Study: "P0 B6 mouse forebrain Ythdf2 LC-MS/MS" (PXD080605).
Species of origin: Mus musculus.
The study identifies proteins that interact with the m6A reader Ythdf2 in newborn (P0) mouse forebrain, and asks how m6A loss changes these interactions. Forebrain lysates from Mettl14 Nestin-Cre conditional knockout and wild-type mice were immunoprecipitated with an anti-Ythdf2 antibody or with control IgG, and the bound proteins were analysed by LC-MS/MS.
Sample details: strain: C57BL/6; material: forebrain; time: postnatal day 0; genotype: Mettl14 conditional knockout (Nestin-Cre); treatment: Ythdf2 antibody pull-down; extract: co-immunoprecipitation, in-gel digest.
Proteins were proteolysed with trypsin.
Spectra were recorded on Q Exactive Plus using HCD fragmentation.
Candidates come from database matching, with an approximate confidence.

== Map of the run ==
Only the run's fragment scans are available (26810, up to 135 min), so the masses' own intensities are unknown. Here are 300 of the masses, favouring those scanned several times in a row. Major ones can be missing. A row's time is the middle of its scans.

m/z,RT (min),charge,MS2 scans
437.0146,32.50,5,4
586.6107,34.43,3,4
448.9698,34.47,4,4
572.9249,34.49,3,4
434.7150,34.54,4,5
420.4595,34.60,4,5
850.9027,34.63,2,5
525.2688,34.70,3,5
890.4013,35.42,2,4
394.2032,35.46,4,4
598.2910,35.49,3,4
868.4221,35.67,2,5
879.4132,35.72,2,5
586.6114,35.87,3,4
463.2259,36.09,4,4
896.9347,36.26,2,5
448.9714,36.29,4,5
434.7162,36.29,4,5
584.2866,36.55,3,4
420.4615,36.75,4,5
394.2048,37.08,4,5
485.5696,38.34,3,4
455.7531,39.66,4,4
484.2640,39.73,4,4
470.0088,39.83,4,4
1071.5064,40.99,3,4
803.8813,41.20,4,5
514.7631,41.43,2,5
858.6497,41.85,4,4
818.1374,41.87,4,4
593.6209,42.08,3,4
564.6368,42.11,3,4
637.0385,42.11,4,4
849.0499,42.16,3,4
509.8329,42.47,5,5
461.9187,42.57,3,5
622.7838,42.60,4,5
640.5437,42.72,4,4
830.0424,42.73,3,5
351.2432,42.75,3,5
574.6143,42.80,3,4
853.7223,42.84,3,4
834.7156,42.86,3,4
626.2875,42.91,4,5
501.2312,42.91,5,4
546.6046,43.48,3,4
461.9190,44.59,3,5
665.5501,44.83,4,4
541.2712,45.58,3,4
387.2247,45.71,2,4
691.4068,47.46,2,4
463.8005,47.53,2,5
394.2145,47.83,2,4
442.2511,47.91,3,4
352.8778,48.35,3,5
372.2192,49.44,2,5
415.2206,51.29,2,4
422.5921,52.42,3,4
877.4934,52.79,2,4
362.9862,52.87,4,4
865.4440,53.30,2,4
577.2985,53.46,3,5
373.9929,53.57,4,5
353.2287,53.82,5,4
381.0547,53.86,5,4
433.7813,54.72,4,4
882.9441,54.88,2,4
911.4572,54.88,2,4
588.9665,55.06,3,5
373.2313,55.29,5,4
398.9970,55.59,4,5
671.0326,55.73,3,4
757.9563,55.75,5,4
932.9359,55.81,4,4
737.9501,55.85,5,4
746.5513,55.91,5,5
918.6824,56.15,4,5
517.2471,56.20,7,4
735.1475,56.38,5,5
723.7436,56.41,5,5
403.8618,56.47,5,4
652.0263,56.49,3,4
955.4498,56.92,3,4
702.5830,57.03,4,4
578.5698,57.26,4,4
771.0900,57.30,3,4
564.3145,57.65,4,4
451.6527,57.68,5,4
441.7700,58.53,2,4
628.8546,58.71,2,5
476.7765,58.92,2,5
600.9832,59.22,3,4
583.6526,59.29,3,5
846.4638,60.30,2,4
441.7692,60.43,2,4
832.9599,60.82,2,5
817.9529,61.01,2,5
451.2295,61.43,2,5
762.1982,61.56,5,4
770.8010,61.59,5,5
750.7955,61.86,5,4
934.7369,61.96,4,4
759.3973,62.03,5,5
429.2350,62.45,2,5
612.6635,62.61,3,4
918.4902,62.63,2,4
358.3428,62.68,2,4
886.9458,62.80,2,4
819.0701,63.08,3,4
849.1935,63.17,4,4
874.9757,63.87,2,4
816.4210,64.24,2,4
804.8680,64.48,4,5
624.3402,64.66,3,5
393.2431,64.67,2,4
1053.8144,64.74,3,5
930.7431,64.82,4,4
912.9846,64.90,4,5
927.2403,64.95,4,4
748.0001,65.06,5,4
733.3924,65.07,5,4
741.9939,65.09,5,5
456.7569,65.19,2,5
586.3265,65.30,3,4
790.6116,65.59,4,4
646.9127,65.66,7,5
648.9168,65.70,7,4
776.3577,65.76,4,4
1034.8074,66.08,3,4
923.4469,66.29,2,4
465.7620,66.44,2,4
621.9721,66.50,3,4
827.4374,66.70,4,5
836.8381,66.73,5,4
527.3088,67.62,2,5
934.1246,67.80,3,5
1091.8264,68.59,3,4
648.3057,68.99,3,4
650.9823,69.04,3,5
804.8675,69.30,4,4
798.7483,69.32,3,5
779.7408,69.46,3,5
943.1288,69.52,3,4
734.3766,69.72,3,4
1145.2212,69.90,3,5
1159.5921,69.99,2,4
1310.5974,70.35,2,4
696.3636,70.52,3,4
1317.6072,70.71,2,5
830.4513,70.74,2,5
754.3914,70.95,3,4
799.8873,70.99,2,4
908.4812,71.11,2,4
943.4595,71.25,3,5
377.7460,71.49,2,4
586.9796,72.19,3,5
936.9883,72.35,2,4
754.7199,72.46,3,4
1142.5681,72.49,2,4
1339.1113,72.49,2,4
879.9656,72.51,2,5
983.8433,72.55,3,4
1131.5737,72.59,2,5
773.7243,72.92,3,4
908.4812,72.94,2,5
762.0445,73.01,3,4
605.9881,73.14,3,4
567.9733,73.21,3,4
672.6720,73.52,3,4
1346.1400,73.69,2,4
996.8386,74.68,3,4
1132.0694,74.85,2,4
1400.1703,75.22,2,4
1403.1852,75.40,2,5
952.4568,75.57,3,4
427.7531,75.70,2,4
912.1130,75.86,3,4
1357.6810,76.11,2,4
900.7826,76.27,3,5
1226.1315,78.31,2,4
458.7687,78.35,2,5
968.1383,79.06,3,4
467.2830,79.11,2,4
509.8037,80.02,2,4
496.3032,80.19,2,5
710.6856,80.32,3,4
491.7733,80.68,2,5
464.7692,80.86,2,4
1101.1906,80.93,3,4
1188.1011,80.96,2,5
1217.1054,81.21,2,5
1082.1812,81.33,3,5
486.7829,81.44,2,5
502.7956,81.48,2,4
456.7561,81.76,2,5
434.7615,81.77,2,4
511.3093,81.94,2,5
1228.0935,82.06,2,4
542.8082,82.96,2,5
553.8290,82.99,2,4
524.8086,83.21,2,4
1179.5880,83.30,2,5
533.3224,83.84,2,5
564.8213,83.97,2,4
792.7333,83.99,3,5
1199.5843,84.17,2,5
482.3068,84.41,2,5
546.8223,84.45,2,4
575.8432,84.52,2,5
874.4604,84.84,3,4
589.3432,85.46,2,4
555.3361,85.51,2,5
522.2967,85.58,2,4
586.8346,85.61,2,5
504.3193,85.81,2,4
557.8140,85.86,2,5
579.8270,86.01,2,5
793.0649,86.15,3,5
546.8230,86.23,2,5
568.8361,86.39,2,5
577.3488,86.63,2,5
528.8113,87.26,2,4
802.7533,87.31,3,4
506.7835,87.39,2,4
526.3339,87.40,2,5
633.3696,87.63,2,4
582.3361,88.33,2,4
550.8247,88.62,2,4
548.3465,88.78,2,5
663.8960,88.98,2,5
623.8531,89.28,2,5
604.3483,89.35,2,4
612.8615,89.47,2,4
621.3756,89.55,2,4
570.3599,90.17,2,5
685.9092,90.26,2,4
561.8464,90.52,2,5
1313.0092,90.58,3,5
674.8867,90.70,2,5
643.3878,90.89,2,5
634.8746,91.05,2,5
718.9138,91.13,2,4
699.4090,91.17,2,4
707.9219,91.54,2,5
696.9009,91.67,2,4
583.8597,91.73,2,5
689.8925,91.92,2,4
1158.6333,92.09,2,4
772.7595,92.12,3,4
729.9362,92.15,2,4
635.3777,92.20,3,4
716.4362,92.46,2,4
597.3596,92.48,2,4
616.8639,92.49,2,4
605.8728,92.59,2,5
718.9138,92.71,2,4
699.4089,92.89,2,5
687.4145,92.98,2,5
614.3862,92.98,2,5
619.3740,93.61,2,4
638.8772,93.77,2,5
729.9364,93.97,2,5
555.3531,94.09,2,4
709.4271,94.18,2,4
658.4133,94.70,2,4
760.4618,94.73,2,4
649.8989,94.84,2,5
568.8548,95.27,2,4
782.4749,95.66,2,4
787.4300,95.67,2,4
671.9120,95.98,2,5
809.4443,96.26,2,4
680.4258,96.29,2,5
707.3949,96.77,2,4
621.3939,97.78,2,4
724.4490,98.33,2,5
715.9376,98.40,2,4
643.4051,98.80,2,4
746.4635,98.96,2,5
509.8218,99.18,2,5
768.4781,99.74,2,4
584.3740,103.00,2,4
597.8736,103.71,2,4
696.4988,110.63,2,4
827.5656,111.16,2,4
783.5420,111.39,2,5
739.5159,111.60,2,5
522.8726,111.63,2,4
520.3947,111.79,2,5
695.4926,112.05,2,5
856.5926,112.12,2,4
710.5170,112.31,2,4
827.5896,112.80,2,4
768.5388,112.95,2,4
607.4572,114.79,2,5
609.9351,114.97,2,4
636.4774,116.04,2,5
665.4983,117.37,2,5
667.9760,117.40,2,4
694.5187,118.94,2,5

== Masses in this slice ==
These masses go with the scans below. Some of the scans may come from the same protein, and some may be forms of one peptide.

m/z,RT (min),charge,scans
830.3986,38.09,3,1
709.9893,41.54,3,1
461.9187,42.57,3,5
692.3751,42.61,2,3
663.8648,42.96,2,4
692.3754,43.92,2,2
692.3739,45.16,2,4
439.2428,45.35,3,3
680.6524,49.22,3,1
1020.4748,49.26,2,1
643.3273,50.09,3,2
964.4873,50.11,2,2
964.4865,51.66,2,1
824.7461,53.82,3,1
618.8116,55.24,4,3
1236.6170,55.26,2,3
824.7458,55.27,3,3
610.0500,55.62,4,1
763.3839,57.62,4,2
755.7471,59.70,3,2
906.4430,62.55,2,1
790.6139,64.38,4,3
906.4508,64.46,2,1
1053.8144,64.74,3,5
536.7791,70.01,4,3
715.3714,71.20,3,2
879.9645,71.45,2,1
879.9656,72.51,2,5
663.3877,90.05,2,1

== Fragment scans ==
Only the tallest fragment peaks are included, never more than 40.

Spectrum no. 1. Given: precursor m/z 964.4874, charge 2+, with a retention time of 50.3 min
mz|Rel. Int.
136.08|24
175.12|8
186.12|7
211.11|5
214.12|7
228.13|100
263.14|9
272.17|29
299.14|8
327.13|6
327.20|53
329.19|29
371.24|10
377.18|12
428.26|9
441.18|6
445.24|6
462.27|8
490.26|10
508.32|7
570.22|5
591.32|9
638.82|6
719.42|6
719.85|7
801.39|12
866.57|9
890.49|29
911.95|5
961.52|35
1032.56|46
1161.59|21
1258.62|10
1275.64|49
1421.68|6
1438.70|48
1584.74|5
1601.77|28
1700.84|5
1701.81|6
Marked peaks: y1 (175.12), y2 (272.17), y3 (371.24), y5 (719.42), y7 (890.49), y8 (961.52), y9 (1032.56), y10 (1161.59), y11 (1275.64), y12 (1438.70), y12 2+ (719.85), y13 (1601.77), y13 2+ (801.39), y14 (1700.84), b2 (228.13), b3 (327.20), b4 (490.26), y11-NH3 (1258.62), y12-NH3 (1421.68), y13-NH3 (1584.74), b2-NH3 (211.11), a4 (462.27), internal-NV-CO (186.12), internal-NV (214.12), internal-VY (263.14), internal-YY-CO (299.14), internal-YY (327.13), internal-NVY (377.18), internal-YYN (441.18), Y immonium (136.08)
Rank 1: INVYYNEAAGNK[+57.0215]YVPR 35%
Source protein: Tubulin beta-2A chain (Tubb2a, Q7TMM9), if the peptide is right

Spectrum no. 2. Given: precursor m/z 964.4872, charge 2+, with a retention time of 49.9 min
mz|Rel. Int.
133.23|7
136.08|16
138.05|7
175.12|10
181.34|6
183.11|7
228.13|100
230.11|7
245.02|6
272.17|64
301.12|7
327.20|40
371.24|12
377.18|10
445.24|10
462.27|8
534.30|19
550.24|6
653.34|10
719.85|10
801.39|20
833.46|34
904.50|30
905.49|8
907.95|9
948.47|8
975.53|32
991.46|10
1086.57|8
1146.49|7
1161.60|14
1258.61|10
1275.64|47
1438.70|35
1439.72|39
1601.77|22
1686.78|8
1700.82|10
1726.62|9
Marked peaks: y1 (175.12), y2 (272.17), y3 (371.24), y4 (534.30), y7 (833.46), y8 (904.50), y9 (975.53), y10 (1161.60), y11 (1275.64), y12 (1438.70), y12 2+ (719.85), y13 (1601.77), y13 2+ (801.39), y14 (1700.82), y15 2+ (907.95), b2 (228.13), b3 (327.20), b5 (653.34), y11-NH3 (1258.61), internal-NE[+57.0215] (301.12), internal-NVY (377.18), Y immonium (136.08)
Rank 1: INVYYNE[+57.0215]AAGNKYVPR 90%
Source protein: Tubulin beta-2A chain (Tubb2a, Q7TMM9)

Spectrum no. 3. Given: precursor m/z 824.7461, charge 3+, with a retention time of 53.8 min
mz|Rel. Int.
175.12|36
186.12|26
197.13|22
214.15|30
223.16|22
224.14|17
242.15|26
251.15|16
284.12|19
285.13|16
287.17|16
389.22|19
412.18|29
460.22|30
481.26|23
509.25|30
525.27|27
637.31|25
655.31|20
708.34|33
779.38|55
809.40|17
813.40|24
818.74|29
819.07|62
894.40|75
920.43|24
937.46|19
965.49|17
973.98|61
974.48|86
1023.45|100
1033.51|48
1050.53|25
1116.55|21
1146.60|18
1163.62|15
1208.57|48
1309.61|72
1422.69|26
Marked peaks: y1 (175.12), y5 (637.31), y6 (708.34), y7 (779.38), y8 (894.40), y9 (1023.45), y11 (1208.57), y12 (1309.61), y12 2+ (655.31), y13 (1422.69), y17 2+ (973.98), b2 (242.15), b3 (389.22), b6 (809.40), b7 (937.46), b8 (1050.53), b9 (1163.62), b2-H2O (224.14), b4-NH3 (509.25), b7-NH3 (920.43), b7-H2O 2+ (460.22), b8-NH3 (1033.51), b9-NH3 (1146.60), a2 (214.15), p-H2O 3+ (818.74), p-NH3 3+ (819.07), internal-GK (186.12), internal-PE[+57.0215] (284.12), internal-FH (285.13), internal-TGK (287.17), internal-PE[+57.0215]Q (412.18), internal-PE[+57.0215]QL (525.27), y17 2+ isotope (974.48)
Rank 1: QLFHPE[+57.0215]QLITGKEDAANNYAR 70%
Source protein: Tubulin alpha-1A chain (Tuba1a, P68369) (or a close relative), if the peptide is right

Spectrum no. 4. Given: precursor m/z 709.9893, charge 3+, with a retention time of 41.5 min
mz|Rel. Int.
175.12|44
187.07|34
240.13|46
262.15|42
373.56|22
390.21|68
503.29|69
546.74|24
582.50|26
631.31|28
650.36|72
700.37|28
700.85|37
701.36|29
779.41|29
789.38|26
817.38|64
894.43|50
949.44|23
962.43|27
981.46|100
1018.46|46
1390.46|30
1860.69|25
Marked peaks: y1 (175.12), y2 (262.15), y3 (390.21), y4 (503.29), y5 (650.36), y6 (779.41), y7 (894.43), y8 (981.46), b6 (631.31), b8 (817.38), b11 (1018.46), y9-H2O 2+ (546.74), a8 (789.38), internal-GE (187.07)
Rank 1: SRVNSSGESGGESDEFLQSR 99%
Source protein: Eukaryotic translation initiation factor 5B (Eif5b, Q05D44)

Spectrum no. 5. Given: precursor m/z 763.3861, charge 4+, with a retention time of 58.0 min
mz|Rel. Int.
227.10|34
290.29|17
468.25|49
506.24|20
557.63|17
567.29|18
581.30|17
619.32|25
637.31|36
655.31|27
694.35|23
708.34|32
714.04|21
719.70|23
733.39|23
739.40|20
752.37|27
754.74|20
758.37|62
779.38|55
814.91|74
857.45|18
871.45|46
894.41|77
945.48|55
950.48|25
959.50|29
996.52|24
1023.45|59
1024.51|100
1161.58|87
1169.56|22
Marked peaks: none made
Rank 1: no peptide assigned

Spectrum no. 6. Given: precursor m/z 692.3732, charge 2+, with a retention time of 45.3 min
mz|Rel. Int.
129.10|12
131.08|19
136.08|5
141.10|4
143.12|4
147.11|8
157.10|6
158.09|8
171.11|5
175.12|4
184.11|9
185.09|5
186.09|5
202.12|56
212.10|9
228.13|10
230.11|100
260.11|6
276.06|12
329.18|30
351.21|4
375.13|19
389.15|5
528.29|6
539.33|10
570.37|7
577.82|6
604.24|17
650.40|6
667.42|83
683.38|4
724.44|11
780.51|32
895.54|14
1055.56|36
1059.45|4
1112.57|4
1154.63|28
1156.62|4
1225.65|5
Marked peaks: y1 (147.11), y5 (570.37), y6 (667.42), y7 (780.51), y8 (895.54), y9 (1055.56), y9 2+ (528.29), y10 (1154.63), y10 2+ (577.82), b2 (230.11), b3 (329.18), b5 (604.24), y1-H2O (129.10), y6-NH3 (650.40), b2-H2O (212.10), a1 (131.08), a2 (202.12), internal-AV-CO (143.12), internal-AV (171.11), internal-VC[+57.0215] (260.11), internal-C[+57.0215]D (276.06), internal-PPR (351.21), internal-VC[+57.0215]D (375.13), internal-C[+57.0215]DI (389.15)
Rank 1: [+57.0215]-TAVC[+57.0215]DIPPRGLK 70%
Source protein: Tubulin beta-2A chain (Tubb2a, Q7TMM9) (or a close relative), if the peptide is right

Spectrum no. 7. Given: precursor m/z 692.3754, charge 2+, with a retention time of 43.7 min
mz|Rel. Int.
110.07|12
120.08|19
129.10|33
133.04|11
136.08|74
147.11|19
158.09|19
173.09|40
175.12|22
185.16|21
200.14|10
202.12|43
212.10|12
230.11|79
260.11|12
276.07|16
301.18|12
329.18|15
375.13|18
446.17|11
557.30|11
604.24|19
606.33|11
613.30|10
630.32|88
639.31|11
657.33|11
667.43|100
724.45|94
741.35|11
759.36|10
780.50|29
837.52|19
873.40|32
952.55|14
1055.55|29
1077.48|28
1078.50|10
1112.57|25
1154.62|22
Marked peaks: y1 (147.11), y6 (667.43), y7 (780.50), y9 (1055.55), y10 (1154.62), b2 (230.11), b3 (329.18), b5 (604.24), y1-H2O (129.10), b2-H2O (212.10), a2 (202.12), a3 (301.18), internal-VC[+57.0215]D (375.13), internal-AVC[+57.0215]D (446.17), C(cam) immonium (133.04)
Rank 1: [+57.0215]-TAVC[+57.0215]DIPPRGLK 30%
Source protein: Tubulin beta-2A chain (Tubb2a, Q7TMM9) (or a close relative), if the peptide is right

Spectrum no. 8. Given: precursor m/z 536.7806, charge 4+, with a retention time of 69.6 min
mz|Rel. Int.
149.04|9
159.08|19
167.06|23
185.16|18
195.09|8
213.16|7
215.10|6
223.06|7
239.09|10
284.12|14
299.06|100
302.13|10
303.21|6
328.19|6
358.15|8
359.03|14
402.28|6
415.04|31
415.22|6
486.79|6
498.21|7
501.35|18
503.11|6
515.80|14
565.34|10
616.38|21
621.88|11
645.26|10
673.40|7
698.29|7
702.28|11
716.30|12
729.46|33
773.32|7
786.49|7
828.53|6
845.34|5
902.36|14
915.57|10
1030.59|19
Marked peaks: y2 (303.21), y3 (402.28), y4 (501.35), y5 (616.38), y6 (729.46), y7 (828.53), y8 (915.57), y9 (1030.59), y9 2+ (515.80), y10 2+ (565.34), y11 2+ (621.88), b2 (195.09), b3 (358.15), b6 (645.26), b7 (716.30), b8 (902.36), b7-H2O (698.29), internal-VDS-H2O (284.12), internal-VDS (302.13), internal-LVD (328.19), internal-LVDS (415.22)
Rank 1: GHYTEGAE[+57.0215]LVDSVLDVVRK 35%; alternatively GHYTE[+57.0215]GAELVDSVLDVVRK 25%; alternatively [+57.0215]-GHYTEGAELVDSVLDVVRK 10%
Positional isomers that this scan does not fully resolve.
Source protein: Tubulin beta-2A chain (Tubb2a, Q7TMM9) (or a close relative), if the peptide is right

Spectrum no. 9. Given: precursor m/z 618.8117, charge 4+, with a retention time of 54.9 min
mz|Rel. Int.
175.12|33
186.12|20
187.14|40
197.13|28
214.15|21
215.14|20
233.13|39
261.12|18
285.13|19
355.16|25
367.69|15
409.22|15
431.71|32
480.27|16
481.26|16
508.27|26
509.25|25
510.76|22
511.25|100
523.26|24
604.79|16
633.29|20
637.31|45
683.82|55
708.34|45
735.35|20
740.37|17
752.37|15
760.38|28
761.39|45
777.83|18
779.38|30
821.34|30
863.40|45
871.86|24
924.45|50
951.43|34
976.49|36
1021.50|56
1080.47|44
Marked peaks: y1 (175.12), y3 (409.22), y4 (523.26), y5 (637.31), y6 (708.34), y7 (779.38), y8 (951.43), y9 (1080.47), y10 2+ (604.79), y11 2+ (633.29), y12 2+ (683.82), y13 2+ (740.37), b6 (752.37), b4-H2O (508.27), b4-NH3 (509.25), b6-NH3 (735.35), b6-H2O 2+ (367.69), b7-NH3 (863.40), b7-H2O 2+ (431.71), b8-NH3 (976.49), a2 (214.15), internal-GK (186.12), internal-IT-CO (187.14), internal-IT-H2O (197.13), internal-IT (215.14), internal-FH (285.13), internal-PEQ (355.16)
Rank 1: QLFHPEQLITGKED[+57.0215]AANNYAR 70%; alternatively QLFHPEQLITGKE[+57.0215]DAANNYAR 5%
Positional isomers that this scan does not fully resolve.
Source protein: Tubulin alpha-1A chain (Tuba1a, P68369) (or a close relative), if the peptide is right

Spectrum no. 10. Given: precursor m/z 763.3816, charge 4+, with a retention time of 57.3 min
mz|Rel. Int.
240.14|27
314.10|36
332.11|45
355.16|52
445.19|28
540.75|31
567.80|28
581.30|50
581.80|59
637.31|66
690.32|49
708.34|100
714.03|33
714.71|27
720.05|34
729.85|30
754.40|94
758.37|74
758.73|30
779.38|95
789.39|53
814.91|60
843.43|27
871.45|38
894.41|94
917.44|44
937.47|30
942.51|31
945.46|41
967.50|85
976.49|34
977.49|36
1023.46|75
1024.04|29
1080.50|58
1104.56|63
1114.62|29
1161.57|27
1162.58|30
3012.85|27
Marked peaks: y5 (637.31), y6 (708.34), y7 (779.38), y8 (894.41), y9 (1023.46), y17 2+ (945.46), b8 (967.50), b9 (1161.57), b9 2+ (581.30), b12 2+ (758.37), b13 2+ (814.91), b14 2+ (871.45), b22 3+ (843.43), b6-NH3 (690.32), internal-PEQ (355.16), b9 2+ isotope (581.80)
Rank 1: TGTYRQLFH[+57.0215]PEQLITGKEDAANNYAR 40%
Source protein: Tubulin alpha-1A chain (Tuba1a, P68369) (or a close relative), if the peptide is right

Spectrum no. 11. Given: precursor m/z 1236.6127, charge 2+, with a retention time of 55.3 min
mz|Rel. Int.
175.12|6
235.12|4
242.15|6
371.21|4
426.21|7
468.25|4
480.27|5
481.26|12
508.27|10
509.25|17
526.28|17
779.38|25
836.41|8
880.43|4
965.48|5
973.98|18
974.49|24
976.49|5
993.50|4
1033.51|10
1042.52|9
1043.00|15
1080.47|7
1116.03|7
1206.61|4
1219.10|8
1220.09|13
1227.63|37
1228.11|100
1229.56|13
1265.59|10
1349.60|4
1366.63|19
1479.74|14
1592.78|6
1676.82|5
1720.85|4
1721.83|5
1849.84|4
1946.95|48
Marked peaks: y1 (175.12), y7 (779.38), y9 (1080.47), y11 (1265.59), y12 (1366.63), y13 (1479.74), y14 (1592.78), y15 (1720.85), y17 (1946.95), y17 2+ (973.98), y18 2+ (1042.52), y19 2+ (1116.03), b2 (242.15), b4 (526.28), b7 (880.43), b8 (993.50), y12-NH3 (1349.60), y17-NH3 2+ (965.48), y18-H2O 2+ (1033.51), b3-H2O (371.21), b4-H2O (508.27), b4-NH3 (509.25), b8-NH3 (976.49), b14-NH3 (1676.82), p-H2O 2+ (1227.63), p-NH3 2+ (1228.11), internal-HP (235.12), y17 2+ isotope (974.49)
Rank 1: QLFHPEQLITGKE[+57.0215]DAANNYAR 45%; alternatively QLFHPEQLITGKED[+57.0215]AANNYAR 30%
Positional isomers that this scan does not fully resolve.
Source protein: Tubulin alpha-1A chain (Tuba1a, P68369) (or a close relative), if the peptide is right

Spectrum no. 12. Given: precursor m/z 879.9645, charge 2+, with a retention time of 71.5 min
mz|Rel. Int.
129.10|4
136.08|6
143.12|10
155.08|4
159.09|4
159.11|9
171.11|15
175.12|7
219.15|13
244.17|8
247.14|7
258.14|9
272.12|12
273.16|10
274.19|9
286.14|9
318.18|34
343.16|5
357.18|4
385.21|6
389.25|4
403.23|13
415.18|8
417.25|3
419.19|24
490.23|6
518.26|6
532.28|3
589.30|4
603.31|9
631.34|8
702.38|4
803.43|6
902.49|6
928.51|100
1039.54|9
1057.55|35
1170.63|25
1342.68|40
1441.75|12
Marked peaks: y1 (175.12), y2 (274.19), y3 (403.23), y4 (518.26), y5 (631.34), y8 (928.51), y9 (1057.55), y10 (1170.63), y11 (1342.68), y12 (1441.75), b2 (171.11), b3 (318.18), b4 (417.25), b5 (589.30), b6 (702.38), y9-H2O (1039.54), a2 (143.12), a4 (389.25), internal-VF-CO (219.15), internal-VF (247.14), internal-D[+57.0215]L-CO (258.14), internal-VD[+57.0215] (272.12), internal-D[+57.0215]L (286.14), internal-VD[+57.0215]L (385.21), internal-D[+57.0215]LE (415.18), internal-FVD[+57.0215] (419.19)
Rank 1: AVFVD[+57.0215]LEPTVIDEVR 90%
Source protein: Tubulin alpha-1A chain (Tuba1a, P68369) (or a close relative)

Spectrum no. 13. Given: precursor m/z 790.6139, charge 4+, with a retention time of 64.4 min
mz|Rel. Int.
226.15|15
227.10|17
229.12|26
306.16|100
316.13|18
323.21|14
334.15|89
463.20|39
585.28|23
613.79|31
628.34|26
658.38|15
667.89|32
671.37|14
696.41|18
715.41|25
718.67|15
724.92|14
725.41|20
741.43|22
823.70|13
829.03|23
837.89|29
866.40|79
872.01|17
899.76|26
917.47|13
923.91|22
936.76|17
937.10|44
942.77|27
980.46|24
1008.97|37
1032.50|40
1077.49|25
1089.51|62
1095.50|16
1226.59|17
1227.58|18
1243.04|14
Marked peaks: y5 (715.41), y7 (917.47), y8 (1032.50), y9 (1089.51), y10 (1226.59), y10 2+ (613.79), y15 2+ (866.40), y16 2+ (923.91), y17 2+ (980.46), y18 2+ (1008.97), y19 2+ (1077.49), y19 3+ (718.67), y22 2+ (1243.04), y22 3+ (829.03), y24 3+ (899.76), y25 3+ (942.77), b2 (334.15), b3 (463.20), a2 (306.16), internal-EV (229.12), internal-WE (316.13), y10 isotope (1227.58)
Rank 1: FWEVISDEHGIDPTGSYHGDSDLQLE[+57.0215]R 50%; alternatively FWEVISDEHGIDPTGSYHGDSD[+57.0215]LQLER 20%
Positional isomers that this scan does not fully resolve.
Source protein: Tubulin beta-2A chain (Tubb2a, Q7TMM9) (or a close relative), if the peptide is right

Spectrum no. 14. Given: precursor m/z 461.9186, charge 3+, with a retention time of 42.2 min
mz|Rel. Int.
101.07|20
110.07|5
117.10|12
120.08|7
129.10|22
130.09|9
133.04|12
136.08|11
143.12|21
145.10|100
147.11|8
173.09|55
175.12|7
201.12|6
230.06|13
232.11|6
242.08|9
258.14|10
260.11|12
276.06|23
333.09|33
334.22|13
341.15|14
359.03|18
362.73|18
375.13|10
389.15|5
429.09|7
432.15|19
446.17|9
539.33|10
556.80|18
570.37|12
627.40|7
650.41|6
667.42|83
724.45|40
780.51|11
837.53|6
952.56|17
Marked peaks: y1 (147.11), y5 (570.37), y6 (667.42), y6 2+ (334.22), y7 (780.51), y8 (952.56), y9 2+ (556.80), b2 (173.09), y1-H2O (129.10), y1-NH3 (130.09), a2 (145.10), internal-VC[+57.0215]-CO (232.11), internal-VC[+57.0215] (260.11), internal-C[+57.0215]D[+57.0215] (333.09), internal-VC[+57.0215]D[+57.0215] (432.15), internal-C[+57.0215]D[+57.0215]I (446.17), C(cam) immonium (133.04)
Rank 1: TAVC[+57.0215]D[+57.0215]IPPRGLK 70%
Source protein: Tubulin beta-2A chain (Tubb2a, Q7TMM9) (or a close relative), if the peptide is right

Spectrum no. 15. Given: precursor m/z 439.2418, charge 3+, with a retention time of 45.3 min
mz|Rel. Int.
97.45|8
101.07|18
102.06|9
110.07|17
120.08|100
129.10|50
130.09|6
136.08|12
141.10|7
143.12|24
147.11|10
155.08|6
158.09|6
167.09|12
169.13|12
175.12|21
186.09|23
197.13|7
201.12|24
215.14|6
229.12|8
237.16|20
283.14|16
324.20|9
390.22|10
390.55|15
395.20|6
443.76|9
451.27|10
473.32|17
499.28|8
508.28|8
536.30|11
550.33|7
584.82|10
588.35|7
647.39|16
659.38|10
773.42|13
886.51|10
Marked peaks: none made
Rank 1: no peptide assigned

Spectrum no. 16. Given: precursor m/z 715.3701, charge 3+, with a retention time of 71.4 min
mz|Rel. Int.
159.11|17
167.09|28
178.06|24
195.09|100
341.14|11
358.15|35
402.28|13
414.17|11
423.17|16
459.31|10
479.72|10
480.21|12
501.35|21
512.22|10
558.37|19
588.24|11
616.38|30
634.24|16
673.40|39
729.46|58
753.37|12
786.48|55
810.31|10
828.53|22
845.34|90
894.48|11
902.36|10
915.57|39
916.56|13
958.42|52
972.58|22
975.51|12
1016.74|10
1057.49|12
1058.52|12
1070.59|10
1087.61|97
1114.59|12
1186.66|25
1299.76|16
Marked peaks: y3 (402.28), y4 (501.35), y5 (616.38), y6 (729.46), y7 (828.53), y8 (915.57), y9 (1087.61), y10 (1186.66), y11 (1299.76), y17 2+ (975.51), b2 (195.09), b3 (358.15), b5 (588.24), b8 (845.34), b8 2+ (423.17), b9 (958.42), b9 2+ (479.72), b10 (1057.49), y9-NH3 (1070.59), b8-H2O 2+ (414.17), a2 (167.09)
Rank 1: GHYTEGAELVD[+57.0215]SVLDVVRK 55%; alternatively GHYTEGAELVDSVLD[+57.0215]VVRK 15%
Positional isomers that this scan does not fully resolve.
Source protein: Tubulin beta-2A chain (Tubb2a, Q7TMM9) (or a close relative), if the peptide is right

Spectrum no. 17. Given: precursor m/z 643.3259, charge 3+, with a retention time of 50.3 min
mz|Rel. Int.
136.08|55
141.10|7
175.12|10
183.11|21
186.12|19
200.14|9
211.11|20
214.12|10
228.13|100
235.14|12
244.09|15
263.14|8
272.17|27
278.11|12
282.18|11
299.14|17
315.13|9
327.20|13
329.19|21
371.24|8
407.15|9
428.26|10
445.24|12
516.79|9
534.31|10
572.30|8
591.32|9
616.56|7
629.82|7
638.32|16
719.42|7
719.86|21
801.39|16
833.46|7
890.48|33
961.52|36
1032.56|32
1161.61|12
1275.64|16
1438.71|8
The same neutral mass as scan 2, in a different charge state and at about the same time. A modification may sit on another residue here, which would move the fragments between the two sites. The peaks in common include scan 2's y2, y3, y4, y10, y11, y12, y12 2+ and y13 2+.
Marked peaks: y1 (175.12), y2 (272.17), y3 (371.24), y3 2+ (186.12), y4 (534.31), y5 (719.42), y6 (833.46), y7 (890.48), y8 (961.52), y9 (1032.56), y9 2+ (516.79), y10 (1161.61), y11 (1275.64), y11 2+ (638.32), y12 (1438.71), y12 2+ (719.86), y13 2+ (801.39), b2 (228.13), b3 (327.20), y10-H2O 2+ (572.30), y11-NH3 2+ (629.82), b2-NH3 (211.11), a2 (200.14), internal-NV (214.12), internal-VY-CO (235.14), internal-NE (244.09), internal-VY (263.14), internal-YN (278.11), internal-NEA (315.13), internal-YNE (407.15), Y immonium (136.08)
Rank 1: INVYYNEAAGNK[+57.0215]YVPR 65%
Source protein: Tubulin beta-2A chain (Tubb2a, Q7TMM9), if the peptide is right

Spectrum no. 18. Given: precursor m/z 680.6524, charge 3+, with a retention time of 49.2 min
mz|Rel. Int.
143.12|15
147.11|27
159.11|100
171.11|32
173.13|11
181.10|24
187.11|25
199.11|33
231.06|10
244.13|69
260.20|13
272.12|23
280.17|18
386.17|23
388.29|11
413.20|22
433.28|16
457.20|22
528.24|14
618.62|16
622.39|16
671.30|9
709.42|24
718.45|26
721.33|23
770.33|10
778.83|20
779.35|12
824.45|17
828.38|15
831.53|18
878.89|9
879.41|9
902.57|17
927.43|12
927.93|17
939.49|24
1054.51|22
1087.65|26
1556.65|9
Marked peaks: y1 (147.11), y2 (260.20), y3 (388.29), y5 (622.39), y6 (709.42), y7 (824.45), y8 (939.49), y9 (1054.51), y13 2+ (721.33), y14 2+ (778.83), y15 2+ (828.38), y16 2+ (878.89), y17 2+ (927.43), y17 3+ (618.62), b2 (187.11), y14-NH3 2+ (770.33), a2 (159.11), internal-PT-CO (171.11), internal-PT-H2O (181.10), internal-PT (199.11), internal-DD (231.06), internal-PTVD (413.20), y17 2+ isotope (927.93)
Rank 1: SVPTVDSGNEDDDSSFKIK 99%
Source protein: Eukaryotic translation initiation factor 5B (Eif5b, Q05D44)

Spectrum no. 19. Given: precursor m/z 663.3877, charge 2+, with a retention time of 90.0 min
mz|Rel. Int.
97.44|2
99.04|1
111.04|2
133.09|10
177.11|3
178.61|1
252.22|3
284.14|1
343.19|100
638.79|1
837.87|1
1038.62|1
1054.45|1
Marked peaks: b2 (343.19)
Rank 1: RWALPVDLSIR 60%
Source protein: Proton-coupled amino acid transporter 2 (Slc36a2, Q8BHK3), if the peptide is right

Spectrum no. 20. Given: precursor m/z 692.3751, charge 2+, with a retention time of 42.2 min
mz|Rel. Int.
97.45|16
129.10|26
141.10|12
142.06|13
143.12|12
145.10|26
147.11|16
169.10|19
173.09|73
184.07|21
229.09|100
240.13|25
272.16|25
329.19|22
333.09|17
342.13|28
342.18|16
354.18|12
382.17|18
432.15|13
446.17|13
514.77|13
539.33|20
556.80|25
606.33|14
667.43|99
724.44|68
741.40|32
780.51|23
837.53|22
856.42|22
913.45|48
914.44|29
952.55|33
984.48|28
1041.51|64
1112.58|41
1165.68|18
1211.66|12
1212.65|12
Marked peaks: y1 (147.11), y6 (667.43), y7 (780.51), y8 (952.55), y9 (1112.58), y9 2+ (556.80), y10 (1211.66), y10 2+ (606.33), b2 (173.09), b3 (272.16), y1-H2O (129.10), a2 (145.10), internal-C[+57.0215]D[+57.0215]I (446.17), y10 isotope (1212.65)
Rank 1: TAVC[+57.0215]D[+57.0215]IPPRGLK 70%
Source protein: Tubulin beta-2A chain (Tubb2a, Q7TMM9) (or a close relative), if the peptide is right

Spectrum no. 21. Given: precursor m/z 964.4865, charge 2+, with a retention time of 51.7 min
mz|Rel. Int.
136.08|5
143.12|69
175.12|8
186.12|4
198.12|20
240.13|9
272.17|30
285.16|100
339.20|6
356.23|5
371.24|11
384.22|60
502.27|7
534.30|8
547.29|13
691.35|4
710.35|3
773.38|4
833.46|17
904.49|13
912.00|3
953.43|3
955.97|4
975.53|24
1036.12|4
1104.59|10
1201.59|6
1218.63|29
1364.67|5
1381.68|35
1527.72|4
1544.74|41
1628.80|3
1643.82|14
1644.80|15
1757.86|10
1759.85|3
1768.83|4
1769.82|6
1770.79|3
The same precursor as scan 2, but 2 min later. A modification may sit on another residue here, which would move the fragments between the two sites. Shared peaks include scan 2's y1, y2, y3, y4, y7, y8 and y9.
Marked peaks: y1 (175.12), y2 (272.17), y3 (371.24), y4 (534.30), y7 (833.46), y8 (904.49), y9 (975.53), y10 (1104.59), y11 (1218.63), y12 (1381.68), y12 2+ (691.35), y13 (1544.74), y14 (1643.82), y15 (1757.86), b2 (285.16), b3 (384.22), b4 (547.29), b5 (710.35), b7 (953.43), y11-NH3 (1201.59), y12-NH3 (1364.67), y13-NH3 (1527.72), a1 (143.12), a3 (356.23), p-NH3 2+ (955.97), Y immonium (136.08)
Rank 1: [+57.0215]-INVYYNEAAGNKYVPR 90%
Source protein: Tubulin beta-2A chain (Tubb2a, Q7TMM9)

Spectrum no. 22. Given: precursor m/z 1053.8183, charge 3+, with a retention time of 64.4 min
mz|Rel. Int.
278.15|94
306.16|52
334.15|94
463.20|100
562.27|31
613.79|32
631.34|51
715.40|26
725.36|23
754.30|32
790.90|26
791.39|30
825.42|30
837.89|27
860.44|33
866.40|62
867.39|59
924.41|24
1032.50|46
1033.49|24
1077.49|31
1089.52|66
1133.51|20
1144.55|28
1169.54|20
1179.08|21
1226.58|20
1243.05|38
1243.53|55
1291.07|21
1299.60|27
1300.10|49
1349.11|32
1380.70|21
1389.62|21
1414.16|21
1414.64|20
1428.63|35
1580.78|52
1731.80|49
Marked peaks: y5 (715.40), y8 (1032.50), y9 (1089.52), y10 (1226.58), y10 2+ (613.79), y11 (1389.62), y15 (1731.80), y15 2+ (866.40), y19 2+ (1077.49), y22 2+ (1243.05), y23 2+ (1299.60), y24 2+ (1349.11), b2 (334.15), b3 (463.20), b4 (562.27), b12 (1428.63), y20-NH3 2+ (1133.51), y23-NH3 2+ (1291.07), a2 (306.16), y23 2+ isotope (1300.10)
Rank 1: FWEVISDEHGIDPTGSYHGDSDLQLE[+57.0215]R 15%; alternatively FWEVISDEHGIDPTGSYHGD[+57.0215]SDLQLER 15%; alternatively FWEVISDEHGIDPTGSYH[+57.0215]GDSDLQLER 10%
Positional isomers that this scan does not fully resolve.
Source protein: Tubulin beta-2A chain (Tubb2a, Q7TMM9) (or a close relative), if the peptide is right

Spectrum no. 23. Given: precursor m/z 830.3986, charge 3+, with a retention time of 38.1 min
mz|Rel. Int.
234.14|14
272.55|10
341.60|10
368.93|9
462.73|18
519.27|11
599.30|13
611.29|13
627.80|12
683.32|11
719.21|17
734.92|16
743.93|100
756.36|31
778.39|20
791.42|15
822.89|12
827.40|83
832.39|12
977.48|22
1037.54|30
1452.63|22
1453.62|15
Marked peaks: y2 (234.14), y7 (791.42), y9 (977.48), y11 2+ (611.29), y13 2+ (683.32), y14 (1452.63), b7 (756.36), b8 (827.40), b9 2+ (462.73), b10 (1037.54), b10 2+ (519.27), y16-H2O 2+ (822.89)
Rank 1: TARPNSEAPLSGSEDADDSNKLSK 90%
Source protein: Eukaryotic translation initiation factor 5B (Eif5b, Q05D44)

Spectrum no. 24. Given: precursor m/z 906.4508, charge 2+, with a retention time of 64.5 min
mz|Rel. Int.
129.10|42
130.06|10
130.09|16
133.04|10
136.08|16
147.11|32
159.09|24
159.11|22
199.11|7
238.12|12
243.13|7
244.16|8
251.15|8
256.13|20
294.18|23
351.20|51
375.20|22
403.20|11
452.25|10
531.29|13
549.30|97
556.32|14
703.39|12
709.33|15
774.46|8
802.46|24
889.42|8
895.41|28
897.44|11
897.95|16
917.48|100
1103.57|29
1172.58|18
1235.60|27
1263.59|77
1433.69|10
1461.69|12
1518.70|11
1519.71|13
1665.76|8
Marked peaks: y1 (147.11), y2 (294.18), y3 (351.20), y4 (452.25), y5 (549.30), y6 (709.33), y7 (895.41), b4 (556.32), b5 (703.39), b6 (802.46), b7 (917.48), b8 (1103.57), b9 (1263.59), b11 (1461.69), y1-H2O (129.10), y1-NH3 (130.09), y5-H2O (531.29), a6 (774.46), a9 (1235.60), a11 (1433.69), p-H2O 2+ (897.44), internal-PT (199.11), internal-PTG-H2O (238.12), internal-PTG (256.13), internal-QFV (375.20), internal-PTGF (403.20), C(cam) immonium (133.04), W immonium (159.09), p-H2O 2+ isotope (897.95)
Rank 1: [+57.0215]-RTIQFVDWC[+57.0215]PTGFK 50%
Source protein: Tubulin alpha-1A chain (Tuba1a, P68369) (or a close relative), if the peptide is right

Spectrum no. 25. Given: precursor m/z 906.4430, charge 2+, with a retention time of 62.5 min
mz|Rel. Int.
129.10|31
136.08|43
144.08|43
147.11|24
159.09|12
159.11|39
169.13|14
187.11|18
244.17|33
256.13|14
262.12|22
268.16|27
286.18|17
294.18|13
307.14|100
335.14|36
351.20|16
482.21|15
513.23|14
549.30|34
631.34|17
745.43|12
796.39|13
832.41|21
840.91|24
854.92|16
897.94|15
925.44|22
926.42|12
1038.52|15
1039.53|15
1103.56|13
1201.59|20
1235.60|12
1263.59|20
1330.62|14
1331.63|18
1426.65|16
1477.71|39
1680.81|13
Marked peaks: y1 (147.11), y2 (294.18), y3 (351.20), y5 (549.30), b6 (745.43), b8 (1103.56), b9 (1263.59), y1-H2O (129.10), a9 (1235.60), p-NH3 2+ (897.94), W immonium (159.09)
Rank 1: RTIQFVD[+57.0215]WC[+57.0215]PTGFK 35%
Source protein: Tubulin alpha-1A chain (Tuba1a, P68369) (or a close relative), if the peptide is right

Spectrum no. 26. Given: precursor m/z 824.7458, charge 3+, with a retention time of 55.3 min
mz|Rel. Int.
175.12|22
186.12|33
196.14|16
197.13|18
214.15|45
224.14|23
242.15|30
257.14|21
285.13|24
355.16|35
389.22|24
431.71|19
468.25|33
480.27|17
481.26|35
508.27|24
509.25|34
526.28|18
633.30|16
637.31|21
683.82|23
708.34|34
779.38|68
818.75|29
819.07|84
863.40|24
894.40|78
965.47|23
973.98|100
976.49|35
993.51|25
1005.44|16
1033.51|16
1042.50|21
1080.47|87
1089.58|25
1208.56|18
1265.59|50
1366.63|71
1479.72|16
Marked peaks: y1 (175.12), y5 (637.31), y6 (708.34), y7 (779.38), y8 (894.40), y9 (1080.47), y10 (1208.56), y11 (1265.59), y11 2+ (633.30), y12 (1366.63), y12 2+ (683.82), y13 (1479.72), y17 2+ (973.98), y18 2+ (1042.50), b2 (242.15), b3 (389.22), b4 (526.28), b8 (993.51), y17-NH3 2+ (965.47), y18-H2O 2+ (1033.51), b2-H2O (224.14), b4-H2O (508.27), b4-NH3 (509.25), b7-NH3 (863.40), b7-H2O 2+ (431.71), b8-NH3 (976.49), b9-NH3 (1089.58), a2 (214.15), p-H2O 3+ (818.75), p-NH3 3+ (819.07), internal-GK (186.12), internal-FH-CO (257.14), internal-FH (285.13), internal-PEQ (355.16), internal-PEQL (468.25)
Rank 1: QLFHPEQLITGKE[+57.0215]DAANNYAR 70%
Source protein: Tubulin alpha-1A chain (Tuba1a, P68369) (or a close relative), if the peptide is right

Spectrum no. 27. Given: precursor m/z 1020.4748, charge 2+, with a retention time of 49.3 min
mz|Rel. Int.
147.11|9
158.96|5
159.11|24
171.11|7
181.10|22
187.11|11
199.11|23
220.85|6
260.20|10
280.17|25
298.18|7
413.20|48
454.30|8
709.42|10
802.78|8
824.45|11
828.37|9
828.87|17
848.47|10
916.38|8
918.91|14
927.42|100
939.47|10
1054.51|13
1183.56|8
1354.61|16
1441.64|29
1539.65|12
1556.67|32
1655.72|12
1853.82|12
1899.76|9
Same neutral mass as scan 18, at another charge and at about the same time. The peaks in common include that scan's y1, y2, y6, y7, y8, y9, y15 2+ and y17 2+.
Marked peaks: y1 (147.11), y2 (260.20), y6 (709.42), y7 (824.45), y8 (939.47), y9 (1054.51), y10 (1183.56), y12 (1354.61), y13 (1441.64), y14 (1556.67), y15 (1655.72), y15 2+ (828.37), y17 (1853.82), y17 2+ (927.42), b2 (187.11), y14-NH3 (1539.65), y17-NH3 2+ (918.91), a2 (159.11), internal-PT-CO (171.11), internal-PT-H2O (181.10), internal-PT (199.11), internal-VPT-H2O (280.17), internal-VPT (298.18), internal-PTVD (413.20), y15 2+ isotope (828.87)
Rank 1: SVPTVDSGNEDDDSSFKIK 99%
Source protein: Eukaryotic translation initiation factor 5B (Eif5b, Q05D44)

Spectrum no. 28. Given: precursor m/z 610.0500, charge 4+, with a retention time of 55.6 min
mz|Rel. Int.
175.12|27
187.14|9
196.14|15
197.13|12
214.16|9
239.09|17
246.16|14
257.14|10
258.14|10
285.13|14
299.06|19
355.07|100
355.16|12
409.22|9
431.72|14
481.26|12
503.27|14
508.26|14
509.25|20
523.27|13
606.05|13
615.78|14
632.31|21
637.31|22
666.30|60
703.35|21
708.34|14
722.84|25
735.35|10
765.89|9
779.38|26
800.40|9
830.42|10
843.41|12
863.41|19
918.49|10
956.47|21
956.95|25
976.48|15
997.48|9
Marked peaks: y1 (175.12), y2 (246.16), y3 (409.22), y4 (523.27), y5 (637.31), y6 (708.34), y7 (779.38), y11 2+ (615.78), y12 2+ (666.30), y13 2+ (722.84), y15 2+ (843.41), y17 2+ (956.47), b4-H2O (508.26), b4-NH3 (509.25), b6-NH3 (735.35), b7-NH3 (863.41), b7-H2O 2+ (431.72), b8-NH3 (976.48), a2 (214.16), internal-FH-CO (257.14), internal-FH (285.13), internal-PEQ (355.16)
Rank 1: QLFHPEQLITGKEDAANNYAR and a sodium ion in place of a proton (+21.982 Da), position not fixed by the fragments 90%
Source protein: Tubulin alpha-1A chain (Tuba1a, P68369) (or a close relative)

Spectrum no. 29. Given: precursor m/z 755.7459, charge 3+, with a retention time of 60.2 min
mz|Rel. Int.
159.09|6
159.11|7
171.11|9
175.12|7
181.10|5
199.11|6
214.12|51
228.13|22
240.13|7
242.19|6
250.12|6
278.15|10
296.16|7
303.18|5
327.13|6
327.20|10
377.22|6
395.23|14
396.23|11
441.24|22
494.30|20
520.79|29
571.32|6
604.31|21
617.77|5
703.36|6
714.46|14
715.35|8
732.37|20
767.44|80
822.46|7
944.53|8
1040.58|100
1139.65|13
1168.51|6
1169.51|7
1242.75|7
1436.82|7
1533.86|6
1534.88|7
Marked peaks: y1 (175.12), y2 (303.18), y6 (714.46), y10 (1040.58), y10 2+ (520.79), y11 (1139.65), y14 (1436.82), y15 (1533.86), y15 2+ (767.44), b2 (214.12), b3 (327.20), b4 (441.24), b5 (604.31), b6 (732.37), y16-H2O 2+ (822.46), b6-NH3 (715.35), internal-GI (171.11), internal-PT-H2O (181.10), internal-PT (199.11), internal-IN (228.13), internal-PPT-H2O (278.15), internal-PPT (296.16), internal-PGGD (327.13), internal-PPTV (395.23), internal-PPTVV (494.30), y15 isotope (1534.88)
Rank 1: [+57.0215]-VGINYQPPTVVPGGDLAKVQR 70%
Source protein: Tubulin alpha-1A chain (Tuba1a, P68369) (or a close relative), if the peptide is right

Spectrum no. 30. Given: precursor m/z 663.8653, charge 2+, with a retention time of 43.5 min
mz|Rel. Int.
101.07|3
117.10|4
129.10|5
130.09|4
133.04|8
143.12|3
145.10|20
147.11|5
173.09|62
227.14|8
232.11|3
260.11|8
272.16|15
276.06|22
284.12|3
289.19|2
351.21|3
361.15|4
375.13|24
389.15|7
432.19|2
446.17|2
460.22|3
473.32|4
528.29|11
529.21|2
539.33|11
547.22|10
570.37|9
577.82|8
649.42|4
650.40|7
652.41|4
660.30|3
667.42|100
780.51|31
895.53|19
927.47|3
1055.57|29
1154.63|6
Marked peaks: y1 (147.11), y4 (473.32), y5 (570.37), y6 (667.42), y7 (780.51), y8 (895.53), y9 (1055.57), y9 2+ (528.29), y10 (1154.63), y10 2+ (577.82), b2 (173.09), b3 (272.16), b4 (432.19), b5 (547.22), b6 (660.30), y1-H2O (129.10), y1-NH3 (130.09), y6-NH3 (650.40), b5-H2O (529.21), a2 (145.10), internal-VC[+57.0215]-CO (232.11), internal-VC[+57.0215] (260.11), internal-C[+57.0215]D (276.06), internal-PPR (351.21), internal-VC[+57.0215]D (375.13), internal-C[+57.0215]DI (389.15), internal-AVC[+57.0215]D (446.17), C(cam) immonium (133.04)
Rank 1: TAVC[+57.0215]DIPPRGLK 99%
Source protein: Tubulin beta-2A chain (Tubb2a, Q7TMM9) (or a close relative)

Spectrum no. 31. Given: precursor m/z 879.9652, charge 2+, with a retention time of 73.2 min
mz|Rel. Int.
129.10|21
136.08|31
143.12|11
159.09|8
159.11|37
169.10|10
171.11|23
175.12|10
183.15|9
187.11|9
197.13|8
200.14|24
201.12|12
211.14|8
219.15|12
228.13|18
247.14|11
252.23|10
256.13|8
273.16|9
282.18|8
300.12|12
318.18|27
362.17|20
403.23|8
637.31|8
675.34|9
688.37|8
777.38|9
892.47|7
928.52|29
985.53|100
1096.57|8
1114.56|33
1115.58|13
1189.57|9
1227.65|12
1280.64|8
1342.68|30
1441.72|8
Same precursor as scan 12, but 2 min later. A modification may sit on another residue here, which would move the fragments between the two sites. Recurring here: scan 12's b2, b3, y1, y3 and y11.
Marked peaks: y1 (175.12), y3 (403.23), y5 (688.37), y8 (985.53), y9 (1114.56), y10 (1227.65), y11 (1342.68), b2 (171.11), b3 (318.18), y9-H2O (1096.57), a2 (143.12), internal-TV (201.12), internal-VF-CO (219.15), internal-VF (247.14), internal-FVD (362.17)
Rank 1: AVFVDLEPTVID[+57.0215]EVR 65%; alternatively AVFVDLEPTVIDE[+57.0215]VR 5%
Positional isomers that this scan does not fully resolve.
Source protein: Tubulin alpha-1A chain (Tuba1a, P68369) (or a close relative), if the peptide is right

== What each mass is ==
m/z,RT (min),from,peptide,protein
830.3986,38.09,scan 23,TARPNSEAPLSGSEDADDSNKLSK,Eif5b
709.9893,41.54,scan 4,SRVNSSGESGGESDEFLQSR,Eif5b
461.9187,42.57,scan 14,TAVC[+57.0215]D[+57.0215]IPPRGLK (uncertain),"Tubb2a (or a close relative), if the peptide is right"
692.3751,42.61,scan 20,TAVC[+57.0215]D[+57.0215]IPPRGLK (uncertain),"Tubb2a (or a close relative), if the peptide is right"
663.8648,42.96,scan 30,TAVC[+57.0215]DIPPRGLK,Tubb2a (or a close relative)
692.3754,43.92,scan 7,[+57.0215]-TAVC[+57.0215]DIPPRGLK (only a guess),"Tubb2a (or a close relative), if the peptide is right"
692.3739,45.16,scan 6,[+57.0215]-TAVC[+57.0215]DIPPRGLK (uncertain),"Tubb2a (or a close relative), if the peptide is right"
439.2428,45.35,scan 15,unassigned,-
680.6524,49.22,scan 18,SVPTVDSGNEDDDSSFKIK,Eif5b
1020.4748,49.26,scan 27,SVPTVDSGNEDDDSSFKIK,Eif5b
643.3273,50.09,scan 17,INVYYNEAAGNK[+57.0215]YVPR (uncertain),"Tubb2a, if the peptide is right"
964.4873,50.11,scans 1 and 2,INVYYNE[+57.0215]AAGNKYVPR,Tubb2a
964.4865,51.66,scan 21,[+57.0215]-INVYYNEAAGNKYVPR,Tubb2a
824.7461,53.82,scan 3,QLFHPE[+57.0215]QLITGKEDAANNYAR (uncertain),"Tuba1a (or a close relative), if the peptide is right"
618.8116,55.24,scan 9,QLFHPEQLITGKED[+57.0215]AANNYAR (uncertain),"Tuba1a (or a close relative), if the peptide is right"
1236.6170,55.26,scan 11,QLFHPEQLITGKE[+57.0215]DAANNYAR (only a guess),"Tuba1a (or a close relative), if the peptide is right"
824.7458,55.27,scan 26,QLFHPEQLITGKE[+57.0215]DAANNYAR (uncertain),"Tuba1a (or a close relative), if the peptide is right"
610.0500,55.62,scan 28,"QLFHPEQLITGKEDAANNYAR plus a sodium ion in place of a proton (+21.982 Da), site not determined",Tuba1a (or a close relative)
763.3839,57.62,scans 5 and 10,TGTYRQLFH[+57.0215]PEQLITGKEDAANNYAR (only a guess),"Tuba1a (or a close relative), if the peptide is right"
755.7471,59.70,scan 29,[+57.0215]-VGINYQPPTVVPGGDLAKVQR (uncertain),"Tuba1a (or a close relative), if the peptide is right"
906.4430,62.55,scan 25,RTIQFVD[+57.0215]WC[+57.0215]PTGFK (only a guess),"Tuba1a (or a close relative), if the peptide is right"
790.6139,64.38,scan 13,FWEVISDEHGIDPTGSYHGDSDLQLE[+57.0215]R (only a guess),"Tubb2a (or a close relative), if the peptide is right"
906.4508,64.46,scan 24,[+57.0215]-RTIQFVDWC[+57.0215]PTGFK (uncertain),"Tuba1a (or a close relative), if the peptide is right"
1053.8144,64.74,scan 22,FWEVISDEHGIDPTGSYHGDSDLQLE[+57.0215]R (only a guess),"Tubb2a (or a close relative), if the peptide is right"
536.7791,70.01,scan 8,GHYTEGAE[+57.0215]LVDSVLDVVRK (only a guess),"Tubb2a (or a close relative), if the peptide is right"
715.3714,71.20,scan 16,GHYTEGAELVD[+57.0215]SVLDVVRK (uncertain),"Tubb2a (or a close relative), if the peptide is right"
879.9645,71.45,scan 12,AVFVD[+57.0215]LEPTVIDEVR,Tuba1a (or a close relative)
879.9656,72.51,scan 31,AVFVDLEPTVID[+57.0215]EVR (uncertain),"Tuba1a (or a close relative), if the peptide is right"
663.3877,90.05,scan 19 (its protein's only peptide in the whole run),RWALPVDLSIR (uncertain),"Slc36a2, if the peptide is right (rests on one peptide)"

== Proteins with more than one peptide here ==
- Scans 2, 21 and 30: 2 peptides of Tubulin beta-2A chain (Tubb2a, Q7TMM9). These scans cover residues 47-62 and 351-362 of its 445 residues. 1 of the peptides could also come from a close relative. Scans 1, 6, 7, 8, 13, 14, 16, 17, 20 and 22 may belong here too.
- Scans 4, 18, 23 and 27: 3 peptides of Eukaryotic translation initiation factor 5B (Eif5b, Q05D44). These scans cover residues 127-150, 179-198 and 209-227 of its 1216 residues.
- Scans 12 and 28: 2 peptides of Tubulin alpha-1A chain (Tuba1a, P68369). These scans cover residues 65-79 and 85-105 of its 451 residues. Each could also come from a close relative. Scans 3, 9, 10, 11, 24, 25, 26, 29 and 31 may belong here too.